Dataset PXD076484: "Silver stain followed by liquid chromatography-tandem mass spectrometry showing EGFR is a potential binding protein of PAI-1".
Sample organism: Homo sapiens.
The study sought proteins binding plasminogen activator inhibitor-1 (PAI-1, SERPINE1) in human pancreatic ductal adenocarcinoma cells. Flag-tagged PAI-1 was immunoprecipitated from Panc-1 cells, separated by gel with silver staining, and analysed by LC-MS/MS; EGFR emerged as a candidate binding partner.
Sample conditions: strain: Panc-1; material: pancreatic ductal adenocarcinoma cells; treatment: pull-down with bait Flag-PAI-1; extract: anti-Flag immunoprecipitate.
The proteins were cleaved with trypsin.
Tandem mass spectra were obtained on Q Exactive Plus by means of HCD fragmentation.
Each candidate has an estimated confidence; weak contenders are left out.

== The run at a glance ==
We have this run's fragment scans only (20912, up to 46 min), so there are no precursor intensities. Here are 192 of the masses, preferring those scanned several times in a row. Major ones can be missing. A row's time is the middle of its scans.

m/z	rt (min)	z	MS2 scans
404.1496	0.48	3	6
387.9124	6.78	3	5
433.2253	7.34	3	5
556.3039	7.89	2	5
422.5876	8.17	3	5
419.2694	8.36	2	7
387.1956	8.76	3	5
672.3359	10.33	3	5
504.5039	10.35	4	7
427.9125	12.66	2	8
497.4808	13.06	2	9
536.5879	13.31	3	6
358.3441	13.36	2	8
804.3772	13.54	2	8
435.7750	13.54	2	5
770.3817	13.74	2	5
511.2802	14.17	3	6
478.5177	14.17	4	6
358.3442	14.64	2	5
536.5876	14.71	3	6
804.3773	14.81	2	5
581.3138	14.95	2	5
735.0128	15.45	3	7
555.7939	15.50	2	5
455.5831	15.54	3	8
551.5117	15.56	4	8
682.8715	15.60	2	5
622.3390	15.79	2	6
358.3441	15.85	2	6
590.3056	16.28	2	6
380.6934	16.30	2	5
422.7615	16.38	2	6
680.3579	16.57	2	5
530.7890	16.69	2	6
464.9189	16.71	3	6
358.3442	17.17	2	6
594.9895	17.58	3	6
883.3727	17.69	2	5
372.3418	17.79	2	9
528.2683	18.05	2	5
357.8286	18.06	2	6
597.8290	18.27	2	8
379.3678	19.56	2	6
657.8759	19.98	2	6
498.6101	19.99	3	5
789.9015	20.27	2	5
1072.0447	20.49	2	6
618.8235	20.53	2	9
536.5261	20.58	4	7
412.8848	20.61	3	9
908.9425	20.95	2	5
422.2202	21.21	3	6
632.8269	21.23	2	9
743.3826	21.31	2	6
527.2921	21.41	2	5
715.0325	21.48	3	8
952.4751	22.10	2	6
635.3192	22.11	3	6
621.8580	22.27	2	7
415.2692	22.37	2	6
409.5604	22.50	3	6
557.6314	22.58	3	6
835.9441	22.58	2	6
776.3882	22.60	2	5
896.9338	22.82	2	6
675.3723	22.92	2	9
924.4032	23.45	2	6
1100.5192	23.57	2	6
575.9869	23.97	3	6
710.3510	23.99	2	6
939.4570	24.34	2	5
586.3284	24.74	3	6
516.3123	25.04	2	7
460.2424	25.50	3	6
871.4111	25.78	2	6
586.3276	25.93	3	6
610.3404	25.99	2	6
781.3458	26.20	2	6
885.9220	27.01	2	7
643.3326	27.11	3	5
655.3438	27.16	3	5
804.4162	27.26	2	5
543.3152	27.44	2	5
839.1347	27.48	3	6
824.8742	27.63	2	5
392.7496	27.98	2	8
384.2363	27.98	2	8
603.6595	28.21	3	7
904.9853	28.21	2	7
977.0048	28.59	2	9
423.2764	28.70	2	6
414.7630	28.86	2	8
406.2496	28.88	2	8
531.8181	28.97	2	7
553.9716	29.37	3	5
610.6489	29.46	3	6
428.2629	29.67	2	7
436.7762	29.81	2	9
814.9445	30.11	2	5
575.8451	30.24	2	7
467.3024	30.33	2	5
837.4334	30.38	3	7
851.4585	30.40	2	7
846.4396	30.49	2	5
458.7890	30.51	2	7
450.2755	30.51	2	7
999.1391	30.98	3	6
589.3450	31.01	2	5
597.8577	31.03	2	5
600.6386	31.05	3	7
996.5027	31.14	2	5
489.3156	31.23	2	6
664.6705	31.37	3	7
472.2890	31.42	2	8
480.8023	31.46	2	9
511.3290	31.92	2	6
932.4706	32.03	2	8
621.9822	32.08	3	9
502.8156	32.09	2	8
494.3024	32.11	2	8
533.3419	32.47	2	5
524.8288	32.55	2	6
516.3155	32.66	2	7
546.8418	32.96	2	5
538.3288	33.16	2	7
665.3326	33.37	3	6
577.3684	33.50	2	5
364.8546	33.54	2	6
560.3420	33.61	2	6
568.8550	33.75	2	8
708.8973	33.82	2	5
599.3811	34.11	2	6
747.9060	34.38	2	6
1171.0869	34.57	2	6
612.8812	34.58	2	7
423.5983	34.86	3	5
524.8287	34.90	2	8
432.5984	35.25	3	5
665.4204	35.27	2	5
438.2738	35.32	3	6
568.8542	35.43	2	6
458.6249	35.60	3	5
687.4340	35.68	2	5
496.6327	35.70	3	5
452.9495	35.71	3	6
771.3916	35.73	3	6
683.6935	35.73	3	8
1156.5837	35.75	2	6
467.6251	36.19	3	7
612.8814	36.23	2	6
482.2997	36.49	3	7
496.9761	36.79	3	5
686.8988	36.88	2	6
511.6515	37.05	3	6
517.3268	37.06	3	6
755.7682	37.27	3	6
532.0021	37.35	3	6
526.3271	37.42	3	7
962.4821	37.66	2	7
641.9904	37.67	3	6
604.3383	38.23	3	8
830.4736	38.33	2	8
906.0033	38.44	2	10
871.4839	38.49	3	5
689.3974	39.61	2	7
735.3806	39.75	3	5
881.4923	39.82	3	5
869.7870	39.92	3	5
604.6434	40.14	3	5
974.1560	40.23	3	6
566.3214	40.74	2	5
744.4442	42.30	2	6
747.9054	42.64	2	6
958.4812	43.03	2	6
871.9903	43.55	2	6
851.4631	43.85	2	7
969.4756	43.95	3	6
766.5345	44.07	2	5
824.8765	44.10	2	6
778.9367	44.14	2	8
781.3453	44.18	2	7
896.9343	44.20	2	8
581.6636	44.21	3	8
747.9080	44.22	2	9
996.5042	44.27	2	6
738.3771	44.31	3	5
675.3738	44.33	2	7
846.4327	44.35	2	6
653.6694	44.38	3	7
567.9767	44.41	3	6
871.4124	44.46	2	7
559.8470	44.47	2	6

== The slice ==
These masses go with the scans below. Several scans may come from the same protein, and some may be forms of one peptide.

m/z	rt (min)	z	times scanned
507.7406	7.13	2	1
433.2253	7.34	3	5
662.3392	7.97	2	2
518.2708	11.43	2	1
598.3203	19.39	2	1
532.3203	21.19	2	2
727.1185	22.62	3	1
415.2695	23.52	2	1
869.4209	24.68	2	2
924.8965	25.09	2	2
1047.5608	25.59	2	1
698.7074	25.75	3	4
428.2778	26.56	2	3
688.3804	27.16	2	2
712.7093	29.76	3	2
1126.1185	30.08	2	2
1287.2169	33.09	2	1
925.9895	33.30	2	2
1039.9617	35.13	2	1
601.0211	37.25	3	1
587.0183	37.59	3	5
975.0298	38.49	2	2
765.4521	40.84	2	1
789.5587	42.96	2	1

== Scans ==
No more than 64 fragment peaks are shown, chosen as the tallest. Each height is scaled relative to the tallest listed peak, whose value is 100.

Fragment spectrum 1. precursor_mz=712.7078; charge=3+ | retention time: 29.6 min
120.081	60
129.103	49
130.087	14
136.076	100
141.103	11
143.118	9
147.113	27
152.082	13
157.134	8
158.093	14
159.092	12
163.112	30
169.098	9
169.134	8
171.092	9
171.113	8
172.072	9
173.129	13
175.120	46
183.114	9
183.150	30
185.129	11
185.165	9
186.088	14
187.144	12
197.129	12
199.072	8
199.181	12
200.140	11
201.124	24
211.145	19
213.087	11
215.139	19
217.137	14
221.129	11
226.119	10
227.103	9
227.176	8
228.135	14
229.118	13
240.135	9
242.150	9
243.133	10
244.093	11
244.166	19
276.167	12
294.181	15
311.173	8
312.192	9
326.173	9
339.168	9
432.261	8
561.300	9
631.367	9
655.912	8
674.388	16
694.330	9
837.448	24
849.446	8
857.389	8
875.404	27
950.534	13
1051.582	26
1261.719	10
Assignments: 136.076 imm(Y) | 120.081 imm(F) | 175.120 y1 | 875.404 b7 | 1051.582 y8 | 837.448 y6 | 674.388 y5 | 294.181 int PIT-H2O | 158.093 y1-NH3 | 152.082 a1 | 950.534 y7 | 1261.719 y10 | 561.300 y4 | 631.367 y10(2+) | 694.330 b6-H2O | 312.192 int PIT | 432.261 y3 | 857.389 b7-H2O
Best match: (+42.01)-HSQFIGYPITLYLEKER
Chance of being right: 0.40
Alternatives: (+42.01)-HSQFLGYPITLYLEKER (0.40)
Leucine and isoleucine cannot be told apart here.
Protein: Heat shock protein HSP 90-beta (HSP90AB1, P08238) (or a close relative), if the peptide is right

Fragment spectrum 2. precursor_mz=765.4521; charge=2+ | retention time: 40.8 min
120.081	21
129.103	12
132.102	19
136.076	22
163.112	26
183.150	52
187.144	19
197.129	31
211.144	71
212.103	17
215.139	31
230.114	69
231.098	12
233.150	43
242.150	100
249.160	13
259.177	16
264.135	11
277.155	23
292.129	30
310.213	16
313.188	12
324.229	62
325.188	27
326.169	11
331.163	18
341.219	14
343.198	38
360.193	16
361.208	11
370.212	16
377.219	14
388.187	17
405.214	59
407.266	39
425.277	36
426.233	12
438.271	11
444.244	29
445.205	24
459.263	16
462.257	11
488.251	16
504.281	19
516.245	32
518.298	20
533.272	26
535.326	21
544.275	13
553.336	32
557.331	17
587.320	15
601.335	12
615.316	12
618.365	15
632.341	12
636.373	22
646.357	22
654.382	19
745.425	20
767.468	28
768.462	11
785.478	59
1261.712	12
Assignments: 242.150 b3 | 324.229 int PIL | 405.214 int LQY | 785.478 y7 | 233.150 y2 | 343.198 y3-H2O | 425.277 int PILT | 553.336 int PILTQ | 516.245 b5-NH3 | 215.139 y2-H2O | 444.244 y4-H2O | 767.468 y7-H2O | 533.272 b5 | 136.076 imm(Y) | 646.357 b6 | 745.425 b7 | 518.298 int LQYL | 654.382 int PILTQT | 504.281 int QYLV | 132.102 y1 | 331.163 int TQT | 557.331 y5-H2O | 370.212 b4 | 310.213 int LVP | 618.365 a6 | 313.188 int ALQ | 462.257 y4 | 361.208 y3
Best match: GALQYLVPILTQTL
Chance of being right: 0.99
Protein: Importin subunit beta-1 (KPNB1, Q14974)

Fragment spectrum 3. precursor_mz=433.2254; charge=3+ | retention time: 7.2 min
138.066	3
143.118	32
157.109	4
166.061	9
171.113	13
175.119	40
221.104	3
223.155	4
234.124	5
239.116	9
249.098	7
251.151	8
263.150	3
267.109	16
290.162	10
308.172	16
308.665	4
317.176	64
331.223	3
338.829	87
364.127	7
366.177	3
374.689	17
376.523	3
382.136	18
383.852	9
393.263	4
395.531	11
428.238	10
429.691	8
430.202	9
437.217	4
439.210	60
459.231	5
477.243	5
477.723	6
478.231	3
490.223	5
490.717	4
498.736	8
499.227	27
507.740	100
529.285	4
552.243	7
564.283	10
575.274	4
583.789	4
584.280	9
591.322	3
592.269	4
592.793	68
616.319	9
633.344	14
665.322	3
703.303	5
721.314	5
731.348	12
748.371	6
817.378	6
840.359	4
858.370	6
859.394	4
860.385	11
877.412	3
Assignments: 507.740 y8(2+) | 338.829 y8(3+) | 592.793 y10(2+) | 317.176 y5(2+) | 439.210 y7(2+) | 175.119 y1 | 143.118 a2 | 499.227 y8-NH3(2+) | 382.136 int HED | 374.689 y6(2+) | 267.109 int HE | 308.172 y5-H2O(2+) | 633.344 y5 | 171.113 b2 | 731.348 y6-NH3 | 860.385 y7-NH3 | 395.531 y10(3+) | 428.238 y3-NH3 | 564.283 y9(2+) | 430.202 y7-H2O(2+) | 239.116 int HE-CO | 616.319 y5-NH3 | 584.280 y10-NH3(2+) | 251.151 int IH | 498.736 y8-H2O(2+) | 249.098 int HE-H2O | 364.127 int HED-H2O | 748.371 y6 | 459.231 int STNR | 437.217 int GIHE | 583.789 y10-H2O(2+) | 529.285 y4-NH3 | 157.109 y1-H2O | 223.155 int IH-CO | 308.665 y5-NH3(2+) | 665.322 b6 | 877.412 y7 | 331.223 y2 | 366.177 y6-NH3(2+) | 376.523 y9(3+)
Best match: LGIHEDSTNRR
Chance of being right: 0.99
Protein: Heat shock protein HSP 90-beta (HSP90AB1, P08238)

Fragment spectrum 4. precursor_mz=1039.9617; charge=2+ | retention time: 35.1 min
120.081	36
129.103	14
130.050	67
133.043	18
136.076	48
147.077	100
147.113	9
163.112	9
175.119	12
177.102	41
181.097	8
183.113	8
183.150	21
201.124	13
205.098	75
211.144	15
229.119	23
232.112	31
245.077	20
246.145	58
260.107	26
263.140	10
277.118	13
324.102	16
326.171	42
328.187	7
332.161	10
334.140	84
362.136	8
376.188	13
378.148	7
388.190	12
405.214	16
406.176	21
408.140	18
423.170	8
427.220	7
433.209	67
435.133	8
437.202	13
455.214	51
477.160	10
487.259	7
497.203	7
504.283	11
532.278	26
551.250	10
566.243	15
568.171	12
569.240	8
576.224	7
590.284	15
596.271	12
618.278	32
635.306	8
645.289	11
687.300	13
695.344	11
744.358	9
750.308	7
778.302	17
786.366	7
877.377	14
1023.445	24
Assignments: 147.077 y1 | 334.140 b3 | 205.098 b2 | 433.209 b4 | 130.050 y1-NH3 | 246.145 y2 | 455.214 int EPID | 136.076 imm(Y) | 326.171 int PID | 177.102 a2 | 120.081 imm(F) | 618.278 int PIDEY | 232.112 int C(+57.02)V-CO | 532.278 b5 | 260.107 int C(+57.02)V | 1023.445 y8 | 229.119 y2-NH3 | 406.176 y3 | 183.150 int PI-CO | 245.077 int DE | 133.043 imm(C(cam)) | 408.140 int DEY | 324.102 int YC(+57.02) | 405.214 a4 | 211.144 int PI | 376.188 int FEV | 277.118 int FE | 568.171 int DEYC(+57.02) | 695.344 b6 | 504.283 a5 | 263.140 int VY | 569.240 y4 | 423.170 int YC(+57.02)V | 362.136 int MTE | 328.187 int EVV
Best match: GFEVVYMTEPIDEYC(+57.02)VQ
Chance of being right: 0.99
Protein: Heat shock protein HSP 90-beta (HSP90AB1, P08238) (or a close relative)

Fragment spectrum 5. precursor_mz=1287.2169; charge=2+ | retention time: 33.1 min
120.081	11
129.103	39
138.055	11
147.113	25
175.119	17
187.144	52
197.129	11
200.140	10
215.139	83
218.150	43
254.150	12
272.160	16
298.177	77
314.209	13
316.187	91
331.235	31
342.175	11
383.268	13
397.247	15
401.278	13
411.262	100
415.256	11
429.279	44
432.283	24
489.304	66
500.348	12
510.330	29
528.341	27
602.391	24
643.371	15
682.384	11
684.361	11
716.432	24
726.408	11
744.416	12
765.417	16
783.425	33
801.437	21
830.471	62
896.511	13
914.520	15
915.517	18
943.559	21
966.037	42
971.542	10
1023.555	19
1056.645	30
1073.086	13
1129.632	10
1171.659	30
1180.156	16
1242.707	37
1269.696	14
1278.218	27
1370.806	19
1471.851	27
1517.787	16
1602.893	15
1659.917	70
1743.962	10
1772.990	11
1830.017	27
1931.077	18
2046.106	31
Assignments: 411.262 b4-H2O | 316.187 b3 | 215.139 b2 | 298.177 b3-H2O | 1659.917 y16 | 489.304 y5 | 830.471 y8 | 187.144 a2 | 218.150 y2 | 966.037 y19(2+) | 129.103 y1-H2O | 1242.707 y12 | 783.425 b8-H2O | 331.235 y3 | 2046.106 y20 | 1056.645 y10 | 510.330 b5-H2O | 1278.218 parent-H2O(2+) | 1471.851 y14 | 1830.017 y18 | 528.341 b5 | 147.113 y1 | 602.391 y6 | 716.432 y7 | 432.283 y4 | 801.437 b8 | 943.559 y9 | 1023.555 y20(2+) | 1370.806 y13 | 1931.077 y19 | 915.517 y18(2+) | 1180.156 y23(2+) | 272.160 int TGI | 1517.787 b15 | 643.371 b6 | 1602.893 y15 | 914.520 b9 | 896.511 b9-H2O | 1073.086 y21(2+) | 314.209 y3-NH3 | 744.416 b7 | 254.150 int TGI-H2O | 500.348 a5 | 1772.990 y17 | 726.408 b7-H2O | 197.129 b2-H2O | 415.256 y4-NH3 | 342.175 int INN | 971.542 b10 | 1129.632 y22(2+) | 200.140 y2-H2O | 1743.962 b17
Best match: TLTIVDTGIGMTKADLINNLGTIAK
Chance of being right: 0.50
Alternatives: TLTLVDTGIGMTKADLINNLGTIAK (0.50)
Leucine and isoleucine cannot be told apart here.
Protein: Heat shock protein HSP 90-beta (HSP90AB1, P08238) (or a close relative)

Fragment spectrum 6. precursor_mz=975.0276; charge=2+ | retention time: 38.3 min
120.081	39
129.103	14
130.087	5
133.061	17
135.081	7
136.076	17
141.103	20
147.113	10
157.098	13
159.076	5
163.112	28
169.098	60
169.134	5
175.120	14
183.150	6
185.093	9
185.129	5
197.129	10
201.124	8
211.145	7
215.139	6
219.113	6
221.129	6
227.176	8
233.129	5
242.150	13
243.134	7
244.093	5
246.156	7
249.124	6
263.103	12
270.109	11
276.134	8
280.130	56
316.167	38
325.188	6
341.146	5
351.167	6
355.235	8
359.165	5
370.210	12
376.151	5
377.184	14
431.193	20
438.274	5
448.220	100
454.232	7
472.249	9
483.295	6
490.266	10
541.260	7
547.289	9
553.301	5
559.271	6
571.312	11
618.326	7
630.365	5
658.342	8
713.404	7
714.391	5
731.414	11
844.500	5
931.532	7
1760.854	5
Assignments: 448.220 y4 | 169.098 int PA | 280.130 y2 | 120.081 imm(F) | 316.167 int PAF | 141.103 int PA-CO | 431.193 y4-NH3 | 133.061 y1 | 377.184 b3 | 242.150 int QL | 157.098 int SP-CO | 263.103 y2-NH3 | 370.210 int QLQ | 571.312 int PSSSIV | 731.414 b6 | 490.266 b4 | 197.129 int VP | 185.093 int SP | 547.289 y5 | 355.235 int LQL | 201.124 int LS | 276.134 int FQ | 227.176 int LL | 713.404 b6-H2O | 618.326 b5 | 931.532 b8 | 219.113 int AF | 483.295 int QLQL | 351.167 y3 | 249.124 b2 | 221.129 a2 | 844.500 b7 | 169.134 int VP-CO | 714.391 b6-NH3
Best match: TFQLQLLSPSSSIVPAFN
Chance of being right: 0.99
Protein: AP-1 complex subunit gamma-1 (AP1G1, O43747)

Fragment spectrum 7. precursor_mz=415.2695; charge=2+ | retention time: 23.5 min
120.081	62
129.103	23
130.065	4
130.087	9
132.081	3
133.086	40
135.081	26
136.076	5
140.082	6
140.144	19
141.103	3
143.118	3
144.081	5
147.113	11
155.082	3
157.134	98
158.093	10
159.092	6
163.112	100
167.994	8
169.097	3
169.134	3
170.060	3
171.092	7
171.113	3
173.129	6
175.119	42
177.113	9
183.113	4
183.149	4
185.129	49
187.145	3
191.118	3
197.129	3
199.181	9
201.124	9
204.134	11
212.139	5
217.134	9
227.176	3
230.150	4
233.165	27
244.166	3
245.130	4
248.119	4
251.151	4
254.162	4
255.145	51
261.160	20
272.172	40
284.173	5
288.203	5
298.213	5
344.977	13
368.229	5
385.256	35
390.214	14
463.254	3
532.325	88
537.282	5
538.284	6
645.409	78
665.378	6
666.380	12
Assignments: 157.134 a2 | 532.325 y4 | 645.409 y5 | 120.081 imm(F) | 255.145 y2-NH3 | 185.129 b2 | 175.119 y1 | 272.172 y2 | 385.256 y3 | 233.165 int LF-CO | 261.160 int LF | 158.093 y1-NH3 | 199.181 int LL-CO | 368.229 y3-NH3 | 298.213 b3 | 254.162 y2-H2O | 227.176 int LL
Best match: ALLFIPR
Chance of being right: 0.98
Protein: Heat shock protein HSP 90-beta (HSP90AB1, P08238) (or a close relative)

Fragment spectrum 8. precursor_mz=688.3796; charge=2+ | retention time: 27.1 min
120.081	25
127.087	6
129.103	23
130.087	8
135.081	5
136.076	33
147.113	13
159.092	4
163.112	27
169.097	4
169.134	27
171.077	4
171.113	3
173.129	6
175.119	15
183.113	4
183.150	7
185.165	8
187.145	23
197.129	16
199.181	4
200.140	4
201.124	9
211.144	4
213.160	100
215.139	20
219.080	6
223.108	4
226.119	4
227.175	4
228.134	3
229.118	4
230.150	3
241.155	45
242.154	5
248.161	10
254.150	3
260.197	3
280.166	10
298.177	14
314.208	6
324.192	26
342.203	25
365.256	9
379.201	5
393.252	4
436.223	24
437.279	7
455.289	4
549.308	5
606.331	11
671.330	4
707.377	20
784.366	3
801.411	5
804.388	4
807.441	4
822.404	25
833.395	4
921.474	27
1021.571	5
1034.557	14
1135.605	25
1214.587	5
Assignments: 213.160 a2 | 241.155 b2 | 921.474 y9 | 324.192 b3-H2O | 342.203 b3 | 1135.605 y11 | 822.404 y8 | 436.223 y4 | 187.145 int LT-CO | 129.103 y1-H2O | 215.139 int LT | 707.377 y7 | 197.129 int LT-H2O | 1034.557 y10 | 147.113 y1 | 606.331 y6 | 248.161 y2 | 130.087 y1-NH3 | 437.279 b4-H2O | 314.208 a3 | 379.201 y3 | 549.308 y5 | 804.388 y8-H2O | 455.289 b4 | 171.113 int GI | 230.150 y2-H2O | 228.134 int GIG
Best match: (+26.02)-TLTIVDTGIGMTK
Chance of being right: 0.40
Alternatives: (+26.02)-TLTLVDTGIGMTK (0.40)
Leucine and isoleucine cannot be told apart here.
Protein: Heat shock protein HSP 90-beta (HSP90AB1, P08238) (or a close relative), if the peptide is right

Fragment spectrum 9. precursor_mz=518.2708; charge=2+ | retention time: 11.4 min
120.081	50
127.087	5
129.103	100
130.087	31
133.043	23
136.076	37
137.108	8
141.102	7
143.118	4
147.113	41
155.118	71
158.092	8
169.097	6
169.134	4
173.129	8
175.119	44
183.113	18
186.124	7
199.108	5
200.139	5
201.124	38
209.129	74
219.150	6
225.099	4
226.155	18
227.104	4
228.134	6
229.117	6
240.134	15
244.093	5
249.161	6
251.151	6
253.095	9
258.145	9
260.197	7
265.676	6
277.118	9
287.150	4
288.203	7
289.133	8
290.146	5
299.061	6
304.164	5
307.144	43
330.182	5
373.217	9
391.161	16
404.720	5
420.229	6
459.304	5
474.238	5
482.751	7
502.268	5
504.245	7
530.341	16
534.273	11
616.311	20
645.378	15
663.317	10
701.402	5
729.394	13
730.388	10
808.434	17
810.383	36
Assignments: 129.103 y1-H2O | 209.129 b2-NH3 | 120.081 imm(F) | 307.144 y2 | 147.113 y1 | 810.383 y6 | 130.087 y1-NH3 | 133.043 imm(C(cam)) | 616.311 b5 | 226.155 b2 | 391.161 int FEN | 729.394 b6 | 534.273 y4 | 663.317 y5 | 289.133 y2-H2O | 504.245 int FENL | 420.229 y3 | 701.402 a6 | 502.268 b4
Best match: (+26.02)-AKFENLC(+57.02)K
Chance of being right: 0.85
Protein: Heat shock protein HSP 90-beta (HSP90AB1, P08238) (or a close relative)

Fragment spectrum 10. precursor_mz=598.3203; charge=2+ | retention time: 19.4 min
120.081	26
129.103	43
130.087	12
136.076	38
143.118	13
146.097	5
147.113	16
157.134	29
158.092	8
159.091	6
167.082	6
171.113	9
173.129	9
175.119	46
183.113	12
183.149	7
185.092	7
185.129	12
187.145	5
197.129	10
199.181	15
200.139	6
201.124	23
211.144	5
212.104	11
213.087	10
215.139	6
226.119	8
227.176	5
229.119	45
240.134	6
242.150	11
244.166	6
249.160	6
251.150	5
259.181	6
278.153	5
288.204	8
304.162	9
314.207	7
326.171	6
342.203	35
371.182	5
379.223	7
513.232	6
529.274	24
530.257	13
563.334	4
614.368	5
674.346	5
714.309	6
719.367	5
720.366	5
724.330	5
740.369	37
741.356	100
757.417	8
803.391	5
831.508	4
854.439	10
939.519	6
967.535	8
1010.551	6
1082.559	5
Assignments: 741.356 y6 | 175.119 y1 | 229.119 b2 | 342.203 b3 | 201.124 a2 | 530.257 y4 | 854.439 y7 | 304.162 y2 | 158.092 y1-NH3 | 314.207 a3 | 513.232 y4-NH3 | 371.182 y6(2+) | 1082.559 y9 | 724.330 y6-NH3
Best match: IDIIPNPQ(+0.98)ER
Chance of being right: 0.75
Alternatives: IDIIPN(+0.98)PQER (0.15)
These differ only in where the modification sits.
Protein: Heat shock protein HSP 90-beta (HSP90AB1, P08238) (or a close relative)

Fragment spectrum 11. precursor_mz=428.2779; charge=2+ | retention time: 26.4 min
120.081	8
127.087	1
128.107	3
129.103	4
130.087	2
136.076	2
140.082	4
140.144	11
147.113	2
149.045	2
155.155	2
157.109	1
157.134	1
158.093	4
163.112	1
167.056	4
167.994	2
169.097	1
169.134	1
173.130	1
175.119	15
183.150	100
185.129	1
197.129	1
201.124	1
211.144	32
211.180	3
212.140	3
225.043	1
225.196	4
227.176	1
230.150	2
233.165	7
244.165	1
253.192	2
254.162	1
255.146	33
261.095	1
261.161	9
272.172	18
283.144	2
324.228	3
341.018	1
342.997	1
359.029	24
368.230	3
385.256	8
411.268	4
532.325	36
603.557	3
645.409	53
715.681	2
Compared with scan 7, this peptide measures about 26.02 Da heavier. The peaks in common include scan 7's y1, y2, y3, y4 and y5. Moved by the same mass: scan 7's b2 to 211.144, b3 to 324.228.
Assignments: 183.150 a2 | 645.409 y5 | 532.325 y4 | 255.146 y2-NH3 | 211.144 b2 | 272.172 y2 | 175.119 y1 | 261.161 int LF | 385.256 y3 | 120.081 imm(F) | 233.165 int LF-CO | 158.093 y1-NH3 | 368.230 y3-NH3 | 324.228 b3 | 254.162 y2-H2O | 227.176 int LL | 157.109 y1-H2O
Best match: (+26.02)-ALLFIPR
Chance of being right: 0.85
Protein: Heat shock protein HSP 90-beta (HSP90AB1, P08238) (or a close relative)

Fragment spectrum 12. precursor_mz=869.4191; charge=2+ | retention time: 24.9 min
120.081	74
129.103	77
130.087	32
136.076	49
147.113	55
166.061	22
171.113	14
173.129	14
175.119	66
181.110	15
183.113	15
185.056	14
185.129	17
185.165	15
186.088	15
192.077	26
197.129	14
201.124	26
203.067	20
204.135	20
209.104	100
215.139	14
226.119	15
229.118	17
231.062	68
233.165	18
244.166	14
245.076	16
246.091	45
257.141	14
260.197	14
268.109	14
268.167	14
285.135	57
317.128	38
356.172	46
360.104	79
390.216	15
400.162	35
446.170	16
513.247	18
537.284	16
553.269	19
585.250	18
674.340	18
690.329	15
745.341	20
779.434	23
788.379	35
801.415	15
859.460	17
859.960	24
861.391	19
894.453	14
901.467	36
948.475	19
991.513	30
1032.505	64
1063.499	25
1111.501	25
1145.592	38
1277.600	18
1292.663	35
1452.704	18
Assignments: 120.081 imm(F) | 175.119 y1 | 1032.505 y8 | 246.091 b2 | 1145.592 y9 | 317.128 b3 | 901.467 y7 | 788.379 y6 | 1292.663 y10 | 674.340 y5 | 446.170 b4 | 537.284 y4
Best match: MNAEFIMLNHFSQR
Chance of being right: 0.99
Protein: Zinc phosphodiesterase ELAC protein 2 (ELAC2, Q9BQ52)
Likely interfering peptide: FHDLLSQLDDQYSR (2+), giving 285.135 b2 | 400.162 b3 | 513.247 b4 | 1111.501 y9 | 1452.704 y12

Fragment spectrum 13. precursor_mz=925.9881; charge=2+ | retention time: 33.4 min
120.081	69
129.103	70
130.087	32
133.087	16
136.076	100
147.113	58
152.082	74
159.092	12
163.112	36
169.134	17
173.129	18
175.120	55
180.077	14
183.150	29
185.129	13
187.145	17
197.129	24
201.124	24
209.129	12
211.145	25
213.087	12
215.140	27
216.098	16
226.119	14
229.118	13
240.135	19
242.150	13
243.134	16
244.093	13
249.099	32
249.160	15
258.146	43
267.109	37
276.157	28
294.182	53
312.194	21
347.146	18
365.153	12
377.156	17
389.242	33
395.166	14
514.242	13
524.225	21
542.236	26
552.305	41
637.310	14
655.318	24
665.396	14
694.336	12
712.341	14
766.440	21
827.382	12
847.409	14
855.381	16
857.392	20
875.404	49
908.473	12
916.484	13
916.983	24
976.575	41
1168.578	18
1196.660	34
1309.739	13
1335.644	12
Assignments: 136.076 imm(Y) | 152.082 a1 | 129.103 y1-H2O | 120.081 imm(F) | 147.113 y1 | 294.182 int PIT-H2O | 875.404 b7 | 258.146 y2-H2O | 976.575 y8 | 552.305 y4 | 267.109 b2 | 1196.660 y10 | 389.242 y3 | 249.099 b2-H2O | 130.087 y1-NH3 | 183.150 int PI-CO | 276.157 y2 | 215.140 int IT | 542.236 b4 | 211.145 int PI | 655.318 b5 | 197.129 int IT-H2O | 916.983 parent-H2O(2+) | 766.440 y6 | 524.225 b4-H2O | 312.194 int PIT | 857.392 b7-H2O | 1168.578 b10-H2O | 377.156 b3-H2O | 187.145 int IT-CO | 243.134 int LE | 216.098 int SQ | 712.341 b6 | 637.310 b5-H2O | 180.077 b1 | 665.396 y5 | 847.409 a7 | 395.166 b3 | 1309.739 y11 | 514.242 a4 | 694.336 b6-H2O
Best match: (+42.01)-HSQFIGYPITLYLEK
Chance of being right: 0.40
Alternatives: (+42.01)-HSQFLGYPITLYLEK (0.40)
Leucine and isoleucine cannot be told apart here.
Protein: Heat shock protein HSP 90-beta (HSP90AB1, P08238) (or a close relative)

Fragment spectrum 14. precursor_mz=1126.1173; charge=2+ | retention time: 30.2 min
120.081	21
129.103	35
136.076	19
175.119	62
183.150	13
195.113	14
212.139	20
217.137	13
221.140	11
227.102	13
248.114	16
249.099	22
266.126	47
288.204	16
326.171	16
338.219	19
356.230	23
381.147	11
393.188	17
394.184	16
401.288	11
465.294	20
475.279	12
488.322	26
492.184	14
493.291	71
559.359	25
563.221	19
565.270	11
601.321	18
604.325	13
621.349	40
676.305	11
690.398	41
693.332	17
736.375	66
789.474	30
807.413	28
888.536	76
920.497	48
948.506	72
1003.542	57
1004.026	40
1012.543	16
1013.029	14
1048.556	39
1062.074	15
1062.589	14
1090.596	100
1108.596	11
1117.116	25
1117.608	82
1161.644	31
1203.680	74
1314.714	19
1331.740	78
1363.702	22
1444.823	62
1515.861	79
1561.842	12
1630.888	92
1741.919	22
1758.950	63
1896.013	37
Assignments: 1090.596 y10 | 1630.888 y15 | 1117.608 parent-NH3(2+) | 1515.861 y14 | 1331.740 y12 | 888.536 y8 | 1203.680 y11 | 948.506 y17(2+) | 493.291 b4 | 736.375 b6 | 1758.950 y16 | 175.119 y1 | 1444.823 y13 | 920.497 b8 | 266.126 int QH | 690.398 y6 | 1004.026 y18-NH3(2+) | 621.349 b5 | 1048.556 b9 | 1896.013 y17 | 1161.644 b10 | 789.474 y7 | 807.413 b7 | 488.322 y4 | 559.359 y5 | 1117.116 parent-H2O(2+) | 356.230 b3 | 1363.702 b12 | 1741.919 y16-NH3 | 465.294 a4 | 338.219 b3-H2O | 1314.714 y12-NH3 | 1012.543 y18(2+) | 288.204 y2 | 394.184 int QHQ | 1062.074 y19(2+) | 604.325 b5-NH3 | 475.279 b4-H2O | 1561.842 b14 | 401.288 y3
Best match: KVQHQDALQISDVVMASLLR
Chance of being right: 0.99
Protein: Importin subunit beta-1 (KPNB1, Q14974)

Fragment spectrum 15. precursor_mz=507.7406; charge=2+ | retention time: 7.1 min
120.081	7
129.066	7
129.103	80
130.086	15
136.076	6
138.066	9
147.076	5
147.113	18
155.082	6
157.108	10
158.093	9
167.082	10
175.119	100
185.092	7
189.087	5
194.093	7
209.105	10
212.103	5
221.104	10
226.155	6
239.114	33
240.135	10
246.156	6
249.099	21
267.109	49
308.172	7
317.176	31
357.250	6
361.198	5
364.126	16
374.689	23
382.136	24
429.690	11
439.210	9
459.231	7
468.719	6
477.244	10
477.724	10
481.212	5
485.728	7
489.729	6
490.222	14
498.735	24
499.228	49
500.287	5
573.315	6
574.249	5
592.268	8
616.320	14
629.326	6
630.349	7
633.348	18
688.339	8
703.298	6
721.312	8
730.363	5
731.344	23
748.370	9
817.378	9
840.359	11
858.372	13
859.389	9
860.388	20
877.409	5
Compared with scan 3, the neutral mass is about 283.19 Da lighter. Recurring here: that scan's y1, y5, y5(2+), y6, y6(2+), y7 and y7(2+). Shifted by that mass: that scan's b6 to 382.136 (b3 here).
Assignments: 175.119 y1 | 499.228 parent-NH3(2+) | 267.109 b2 | 239.114 a2 | 317.176 y5(2+) | 382.136 b3 | 498.735 parent-H2O(2+) | 374.689 y6(2+) | 731.344 y6-NH3 | 249.099 b2-H2O | 860.388 y7-NH3 | 633.348 y5 | 364.126 b3-H2O | 616.320 y5-NH3 | 840.359 b7 | 157.108 y1-H2O | 748.370 y6 | 439.210 y7(2+) | 158.093 y1-NH3 | 308.172 y5-H2O(2+) | 459.231 int STNR | 877.409 y7 | 730.363 y6-H2O | 189.087 int ST
Best match: HEDSTNRR
Chance of being right: 0.90
Protein: Heat shock protein HSP 90-beta (HSP90AB1, P08238)

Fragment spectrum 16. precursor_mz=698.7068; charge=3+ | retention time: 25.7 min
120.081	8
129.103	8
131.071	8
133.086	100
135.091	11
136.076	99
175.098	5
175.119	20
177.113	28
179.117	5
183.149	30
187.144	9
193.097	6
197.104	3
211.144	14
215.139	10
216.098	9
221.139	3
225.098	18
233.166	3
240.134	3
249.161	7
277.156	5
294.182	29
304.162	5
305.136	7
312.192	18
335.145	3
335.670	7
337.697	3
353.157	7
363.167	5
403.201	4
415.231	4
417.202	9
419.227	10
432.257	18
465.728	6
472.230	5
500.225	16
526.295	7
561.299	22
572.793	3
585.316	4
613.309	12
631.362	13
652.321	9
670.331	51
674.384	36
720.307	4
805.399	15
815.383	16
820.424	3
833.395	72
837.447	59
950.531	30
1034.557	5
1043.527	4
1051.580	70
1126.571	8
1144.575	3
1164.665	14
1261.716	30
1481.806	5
Assignments: 136.076 imm(Y) | 833.395 b7 | 1051.580 y8 | 837.447 y6 | 670.331 b6 | 674.384 y5 | 183.149 int PI-CO | 950.531 y7 | 1261.716 y10 | 294.182 int PIT-H2O | 561.299 y4 | 175.119 y1 | 225.098 b2 | 432.257 y3 | 312.192 int PIT | 500.225 b4 | 815.383 b7-H2O | 805.399 a7 | 1164.665 y9 | 211.144 int PI | 631.362 y10(2+) | 613.309 b5 | 215.139 int IT | 419.227 y6(2+) | 187.144 int IT-CO | 417.202 b7(2+) | 216.098 int SQ | 652.321 b6-H2O | 120.081 imm(F) | 1126.571 b10-H2O | 526.295 y8(2+) | 249.161 int LY-CO | 353.157 b3 | 335.670 b6(2+) | 465.728 b8(2+) | 363.167 int SQF | 304.162 y2 | 277.156 int LY | 472.230 a4 | 1034.557 y8-NH3 | 1481.806 y12 | 585.316 a5 | 1043.527 b9 | 415.231 y3-NH3 | 197.104 a2 | 1144.575 b10 | 820.424 y6-NH3 | 572.793 b10(2+) | 337.697 y5(2+) | 335.145 b3-H2O
Best match: HSQFIGYPITLYLEKER
Chance of being right: 0.50
Alternatives: HSQFLGYPITLYLEKER (0.50)
Leucine and isoleucine cannot be told apart here.
Protein: Heat shock protein HSP 90-beta (HSP90AB1, P08238) (or a close relative)

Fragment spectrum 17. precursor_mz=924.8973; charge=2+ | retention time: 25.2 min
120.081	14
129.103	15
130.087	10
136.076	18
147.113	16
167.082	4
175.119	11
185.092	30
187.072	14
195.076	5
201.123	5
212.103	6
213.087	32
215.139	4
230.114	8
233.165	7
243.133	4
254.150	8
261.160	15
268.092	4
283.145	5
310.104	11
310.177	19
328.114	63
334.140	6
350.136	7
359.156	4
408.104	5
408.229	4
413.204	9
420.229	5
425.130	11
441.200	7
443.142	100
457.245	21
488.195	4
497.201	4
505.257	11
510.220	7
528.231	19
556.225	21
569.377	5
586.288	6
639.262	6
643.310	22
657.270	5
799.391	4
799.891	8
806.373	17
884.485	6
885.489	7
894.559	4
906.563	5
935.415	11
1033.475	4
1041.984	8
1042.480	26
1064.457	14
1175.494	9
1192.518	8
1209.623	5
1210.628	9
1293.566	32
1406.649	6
Assignments: 443.142 b4 | 328.114 b3 | 213.087 b2 | 1293.566 y10 | 185.092 a2 | 643.310 y5 | 556.225 b5 | 457.245 y3 | 528.231 a5 | 310.177 y2 | 136.076 imm(Y) | 806.373 y6 | 147.113 y1 | 129.103 y1-H2O | 120.081 imm(F) | 1064.457 y8 | 187.072 int GE | 310.104 b3-H2O | 425.130 b4-H2O | 935.415 y7 | 130.087 y1-NH3 | 1175.494 y9-NH3 | 1192.518 y9 | 230.114 int TQ | 441.200 int PDDI | 350.136 int EYG | 334.140 int GEF | 639.262 b6-H2O | 586.288 y4 | 212.103 int TQ-H2O | 1406.649 y11 | 657.270 b6 | 195.076 b2-H2O | 497.201 int YGEF | 215.139 int IT | 359.156 int TQE
Best match: N(+0.98)PDDITQEEYGEFYK
Chance of being right: 0.98
Protein: Heat shock protein HSP 90-beta (HSP90AB1, P08238)

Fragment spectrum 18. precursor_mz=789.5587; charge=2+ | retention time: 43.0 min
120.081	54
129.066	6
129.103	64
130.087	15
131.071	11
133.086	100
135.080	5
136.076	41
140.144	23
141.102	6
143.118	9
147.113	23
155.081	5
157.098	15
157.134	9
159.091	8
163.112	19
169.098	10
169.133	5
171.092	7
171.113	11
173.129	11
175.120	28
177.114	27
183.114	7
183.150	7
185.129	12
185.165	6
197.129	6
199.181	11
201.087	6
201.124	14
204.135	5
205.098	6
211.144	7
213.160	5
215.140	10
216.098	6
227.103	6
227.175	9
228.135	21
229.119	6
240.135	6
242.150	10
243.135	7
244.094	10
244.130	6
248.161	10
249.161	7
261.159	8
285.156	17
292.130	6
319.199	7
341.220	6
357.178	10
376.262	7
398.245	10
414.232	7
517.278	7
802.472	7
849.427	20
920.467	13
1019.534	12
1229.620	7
Assignments: nothing assigned
Best match: unknown

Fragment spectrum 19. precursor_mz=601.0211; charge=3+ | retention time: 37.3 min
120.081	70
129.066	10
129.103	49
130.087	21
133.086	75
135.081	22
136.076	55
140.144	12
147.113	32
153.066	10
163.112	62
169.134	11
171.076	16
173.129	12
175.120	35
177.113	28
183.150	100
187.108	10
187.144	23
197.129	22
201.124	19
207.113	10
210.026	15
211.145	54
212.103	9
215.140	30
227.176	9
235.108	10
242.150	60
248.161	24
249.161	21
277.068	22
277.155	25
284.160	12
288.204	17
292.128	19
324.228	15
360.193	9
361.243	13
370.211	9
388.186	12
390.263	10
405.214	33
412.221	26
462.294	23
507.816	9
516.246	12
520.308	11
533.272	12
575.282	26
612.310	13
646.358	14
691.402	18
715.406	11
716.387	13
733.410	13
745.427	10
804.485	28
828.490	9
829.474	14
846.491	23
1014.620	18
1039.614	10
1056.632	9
Assignments: nothing assigned
Best match: unknown

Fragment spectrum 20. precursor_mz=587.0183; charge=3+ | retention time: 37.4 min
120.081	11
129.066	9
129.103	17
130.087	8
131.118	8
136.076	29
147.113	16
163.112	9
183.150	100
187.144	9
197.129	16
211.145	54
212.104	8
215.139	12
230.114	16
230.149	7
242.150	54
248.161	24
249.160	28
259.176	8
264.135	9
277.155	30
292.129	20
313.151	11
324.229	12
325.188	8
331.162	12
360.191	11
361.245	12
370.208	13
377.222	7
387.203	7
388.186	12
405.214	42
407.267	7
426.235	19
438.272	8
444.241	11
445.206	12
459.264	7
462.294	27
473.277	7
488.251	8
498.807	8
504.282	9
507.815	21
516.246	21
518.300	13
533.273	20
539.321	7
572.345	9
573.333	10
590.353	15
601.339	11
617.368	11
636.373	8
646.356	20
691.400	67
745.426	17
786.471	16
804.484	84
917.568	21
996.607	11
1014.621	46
Against scan 2, this peptide measures about 229.14 Da heavier. The peaks in common include that scan's b3, b4, b5, b6 and b7. Shifted by that mass: scan 2's y1 to 361.245 (y3 here), y2 to 462.294 (y4 here), y3 to 590.353 (y5 here), y4 to 691.400 (y6 here), y7 to 1014.621 (y9 here).
Assignments: 183.150 int PI-CO | 804.484 y7 | 691.400 y6 | 242.150 b3 | 211.145 int PI | 1014.621 y9 | 405.214 int LQY | 277.155 int YL | 136.076 imm(Y) | 249.160 int YL-CO | 462.294 y4 | 248.161 y2 | 507.815 y9(2+) | 516.246 b5-NH3 | 917.568 y8 | 292.129 int QY | 533.273 b5 | 646.356 b6 | 745.426 b7 | 129.103 y1-H2O | 230.114 int TQ | 147.113 y1 | 786.471 y7-H2O | 197.129 int VP | 590.353 y5 | 370.208 b4 | 518.300 int LQYL | 215.139 int LT | 361.245 y3 | 331.162 int TQT | 324.229 int PIL | 313.151 int TQT-H2O | 996.607 y9-H2O | 572.345 y5-H2O | 504.282 int QYLV | 264.135 int QY-CO | 187.144 int LT-CO | 129.066 b2 | 130.087 y1-NH3 | 498.807 y9-H2O(2+) | 212.104 int TQ-H2O | 473.277 int YLVP | 230.149 y2-H2O
Best match: GALQYLVPILTQTLTK
Chance of being right: 0.99
Protein: Importin subunit beta-1 (KPNB1, Q14974)

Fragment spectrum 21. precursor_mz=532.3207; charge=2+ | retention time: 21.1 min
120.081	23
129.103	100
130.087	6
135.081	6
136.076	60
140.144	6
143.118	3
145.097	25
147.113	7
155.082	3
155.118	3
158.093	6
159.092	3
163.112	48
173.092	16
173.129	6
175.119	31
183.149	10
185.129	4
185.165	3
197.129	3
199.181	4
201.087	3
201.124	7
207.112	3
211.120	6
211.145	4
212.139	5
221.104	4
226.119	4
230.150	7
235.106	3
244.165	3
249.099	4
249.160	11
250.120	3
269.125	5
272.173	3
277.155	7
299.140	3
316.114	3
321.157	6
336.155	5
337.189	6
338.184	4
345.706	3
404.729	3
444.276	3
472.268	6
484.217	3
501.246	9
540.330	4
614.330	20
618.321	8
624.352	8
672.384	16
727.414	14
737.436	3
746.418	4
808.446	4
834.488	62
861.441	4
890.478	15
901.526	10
Assignments: nothing assigned
Best match: unidentified

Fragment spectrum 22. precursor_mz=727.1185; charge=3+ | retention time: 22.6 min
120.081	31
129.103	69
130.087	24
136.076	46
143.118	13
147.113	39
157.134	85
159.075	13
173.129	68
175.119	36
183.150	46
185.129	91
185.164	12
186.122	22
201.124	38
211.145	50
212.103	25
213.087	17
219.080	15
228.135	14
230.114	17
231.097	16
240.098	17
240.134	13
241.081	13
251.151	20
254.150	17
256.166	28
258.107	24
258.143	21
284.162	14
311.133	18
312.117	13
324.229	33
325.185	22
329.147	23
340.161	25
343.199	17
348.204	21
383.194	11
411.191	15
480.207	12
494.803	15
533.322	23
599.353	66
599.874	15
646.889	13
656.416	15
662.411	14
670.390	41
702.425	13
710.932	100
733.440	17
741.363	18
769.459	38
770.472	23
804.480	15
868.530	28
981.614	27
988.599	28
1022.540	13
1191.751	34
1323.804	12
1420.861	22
Assignments: 185.129 b2 | 157.134 a2 | 129.103 y1-H2O | 599.353 y5 | 670.390 y6 | 147.113 y1 | 769.459 y7 | 1191.751 y11 | 324.229 int PLL | 988.599 b10 | 256.166 b3 | 868.530 y8 | 981.614 y9 | 340.161 int PNQ | 130.087 y1-NH3 | 325.185 b4-H2O | 348.204 int PLH | 343.199 b4 | 494.803 b10(2+) | 599.874 b12(2+) | 656.416 b13(2+)
Best match: ALASLGKPLHPLLVVAPNQLK
Chance of being right: 0.99
Protein: Zinc phosphodiesterase ELAC protein 2 (ELAC2, Q9BQ52)

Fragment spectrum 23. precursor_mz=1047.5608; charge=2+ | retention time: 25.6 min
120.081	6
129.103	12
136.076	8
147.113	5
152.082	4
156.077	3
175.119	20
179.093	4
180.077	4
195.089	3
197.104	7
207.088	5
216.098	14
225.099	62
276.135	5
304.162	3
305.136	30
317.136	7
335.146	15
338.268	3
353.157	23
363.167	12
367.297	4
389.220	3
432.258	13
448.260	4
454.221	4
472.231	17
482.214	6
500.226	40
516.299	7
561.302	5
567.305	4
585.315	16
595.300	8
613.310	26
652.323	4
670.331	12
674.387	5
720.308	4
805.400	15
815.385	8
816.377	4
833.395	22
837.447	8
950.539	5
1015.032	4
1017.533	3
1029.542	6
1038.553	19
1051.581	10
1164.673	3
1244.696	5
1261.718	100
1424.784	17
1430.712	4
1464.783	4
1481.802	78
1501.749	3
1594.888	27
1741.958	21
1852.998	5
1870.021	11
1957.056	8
Assignments: 1261.718 y10 | 1481.802 y12 | 225.099 b2 | 500.226 b4 | 1594.888 y13 | 613.310 b5 | 353.157 b3 | 833.395 b7 | 1741.958 y14 | 175.119 y1 | 1038.553 parent-H2O(2+) | 1424.784 y11 | 472.231 a4 | 585.315 a5 | 805.400 a7 | 335.146 b3-H2O | 216.098 int SQ | 432.258 y3 | 670.331 b6 | 363.167 int SQF | 1870.021 y15 | 1051.581 y8 | 837.447 y6 | 136.076 imm(Y) | 1957.056 y16 | 815.385 b7-H2O | 595.300 b5-H2O | 197.104 a2 | 120.081 imm(F) | 482.214 b4-H2O | 207.088 b2-H2O | 674.387 y5 | 1244.696 y10-NH3 | 1852.998 y15-NH3 | 276.135 int QF | 950.539 y7 | 561.302 y4 | 816.377 b7-NH3 | 652.323 b6-H2O | 1464.783 y12-NH3 | 304.162 y2 | 1164.673 y9 | 389.220 int QFI
Best match: HSQFIGYPITLYLEKER
Chance of being right: 0.50
Alternatives: HSQFLGYPITLYLEKER (0.50)
Leucine and isoleucine cannot be told apart here.
Protein: Heat shock protein HSP 90-beta (HSP90AB1, P08238) (or a close relative)

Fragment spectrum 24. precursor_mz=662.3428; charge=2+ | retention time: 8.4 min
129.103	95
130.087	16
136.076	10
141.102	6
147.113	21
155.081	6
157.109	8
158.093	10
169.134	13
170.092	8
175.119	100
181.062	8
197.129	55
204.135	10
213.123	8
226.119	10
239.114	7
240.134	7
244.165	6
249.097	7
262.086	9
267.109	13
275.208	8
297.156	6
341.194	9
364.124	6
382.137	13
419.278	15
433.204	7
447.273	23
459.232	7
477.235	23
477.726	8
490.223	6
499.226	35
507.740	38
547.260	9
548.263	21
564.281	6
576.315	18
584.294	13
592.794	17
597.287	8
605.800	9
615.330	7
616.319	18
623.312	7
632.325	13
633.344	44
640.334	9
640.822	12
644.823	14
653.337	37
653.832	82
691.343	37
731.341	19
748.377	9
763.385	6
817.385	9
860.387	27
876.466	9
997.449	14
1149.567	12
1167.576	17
Compared with scan 3, this peptide measures about 26.02 Da heavier. The peaks in common include scan 3's y1, y5, y6, y8(2+), y9(2+) and y10(2+). Moved by the same mass: that scan's b2 to 197.129, b6 to 691.343.
Assignments: 175.119 y1 | 653.832 parent-NH3(2+) | 197.129 b2 | 633.344 y5 | 507.740 y8(2+) | 691.343 b6 | 653.337 parent-H2O(2+) | 499.226 y8-NH3(2+) | 860.387 y7-NH3 | 447.273 b4 | 731.341 y6-NH3 | 576.315 b5 | 616.319 y5-NH3 | 592.794 y10(2+) | 419.278 a4 | 997.449 y8-NH3 | 169.134 a2 | 382.137 int HED | 267.109 int HE | 1149.567 b10 | 158.093 y1-NH3 | 748.377 y6 | 157.109 y1-H2O | 459.232 int STNR | 615.330 y5-H2O | 249.097 int HE-H2O | 239.114 int HE-CO | 364.124 int HED-H2O | 564.281 y9(2+)
Best match: (+26.02)-LGIHEDSTNRR
Chance of being right: 0.90
Protein: Heat shock protein HSP 90-beta (HSP90AB1, P08238)

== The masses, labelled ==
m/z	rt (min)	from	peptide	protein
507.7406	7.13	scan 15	HEDSTNRR	HSP90AB1
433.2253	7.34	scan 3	LGIHEDSTNRR	HSP90AB1
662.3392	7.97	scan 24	(+26.02)-LGIHEDSTNRR	HSP90AB1
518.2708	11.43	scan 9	(+26.02)-AKFENLC(+57.02)K	HSP90AB1 (or a close relative)
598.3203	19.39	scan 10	IDIIPNPQ(+0.98)ER (site uncertain)	HSP90AB1 (or a close relative)
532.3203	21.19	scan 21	not assigned	-
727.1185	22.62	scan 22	ALASLGKPLHPLLVVAPNQLK	ELAC2
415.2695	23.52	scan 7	ALLFIPR	HSP90AB1 (or a close relative)
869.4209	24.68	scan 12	MNAEFIMLNHFSQR	ELAC2
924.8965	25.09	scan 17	N(+0.98)PDDITQEEYGEFYK	HSP90AB1
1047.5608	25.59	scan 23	HSQFIGYPITLYLEKER (I or L uncertain)	HSP90AB1 (or a close relative)
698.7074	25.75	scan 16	HSQFIGYPITLYLEKER (I or L uncertain)	HSP90AB1 (or a close relative)
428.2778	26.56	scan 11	(+26.02)-ALLFIPR	HSP90AB1 (or a close relative)
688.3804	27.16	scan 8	(+26.02)-TLTIVDTGIGMTK (only a guess)	HSP90AB1 (or a close relative), if the peptide is right
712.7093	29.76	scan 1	(+42.01)-HSQFIGYPITLYLEKER (only a guess)	HSP90AB1 (or a close relative), if the peptide is right
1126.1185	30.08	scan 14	KVQHQDALQISDVVMASLLR	KPNB1
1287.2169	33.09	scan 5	TLTIVDTGIGMTKADLINNLGTIAK (I or L uncertain)	HSP90AB1 (or a close relative)
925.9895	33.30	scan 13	(+42.01)-HSQFIGYPITLYLEK (I or L uncertain)	HSP90AB1 (or a close relative)
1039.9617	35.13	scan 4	GFEVVYMTEPIDEYC(+57.02)VQ	HSP90AB1 (or a close relative)
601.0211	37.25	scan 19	not assigned	-
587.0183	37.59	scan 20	GALQYLVPILTQTLTK	KPNB1
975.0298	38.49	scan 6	TFQLQLLSPSSSIVPAFN	AP1G1
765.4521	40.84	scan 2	GALQYLVPILTQTL	KPNB1
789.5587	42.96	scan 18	not assigned	-

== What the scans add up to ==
- Scans 2, 14 and 20: 3 peptides of Importin subunit beta-1 (KPNB1, Q14974). These scans cover residues 317-332 and 594-613 of its 876 residues.
- Scans 3, 4, 5, 7, 9, 10, 11, 13, 15, 16, 17, 23 and 24: 10 peptides of Heat shock protein HSP 90-beta (HSP90AB1, P08238). These scans cover residues 73-107, 205-221, 292-306, 331-337, 439-449, 507-523 and 558-565 of its 724 residues. 7 of the peptides could also come from a close relative. Scans 1 and 8 may belong here too.
- Scans 12 and 22: 2 peptides of Zinc phosphodiesterase ELAC protein 2 (ELAC2, Q9BQ52). These scans cover residues 565-585 and 715-728 of its 826 residues.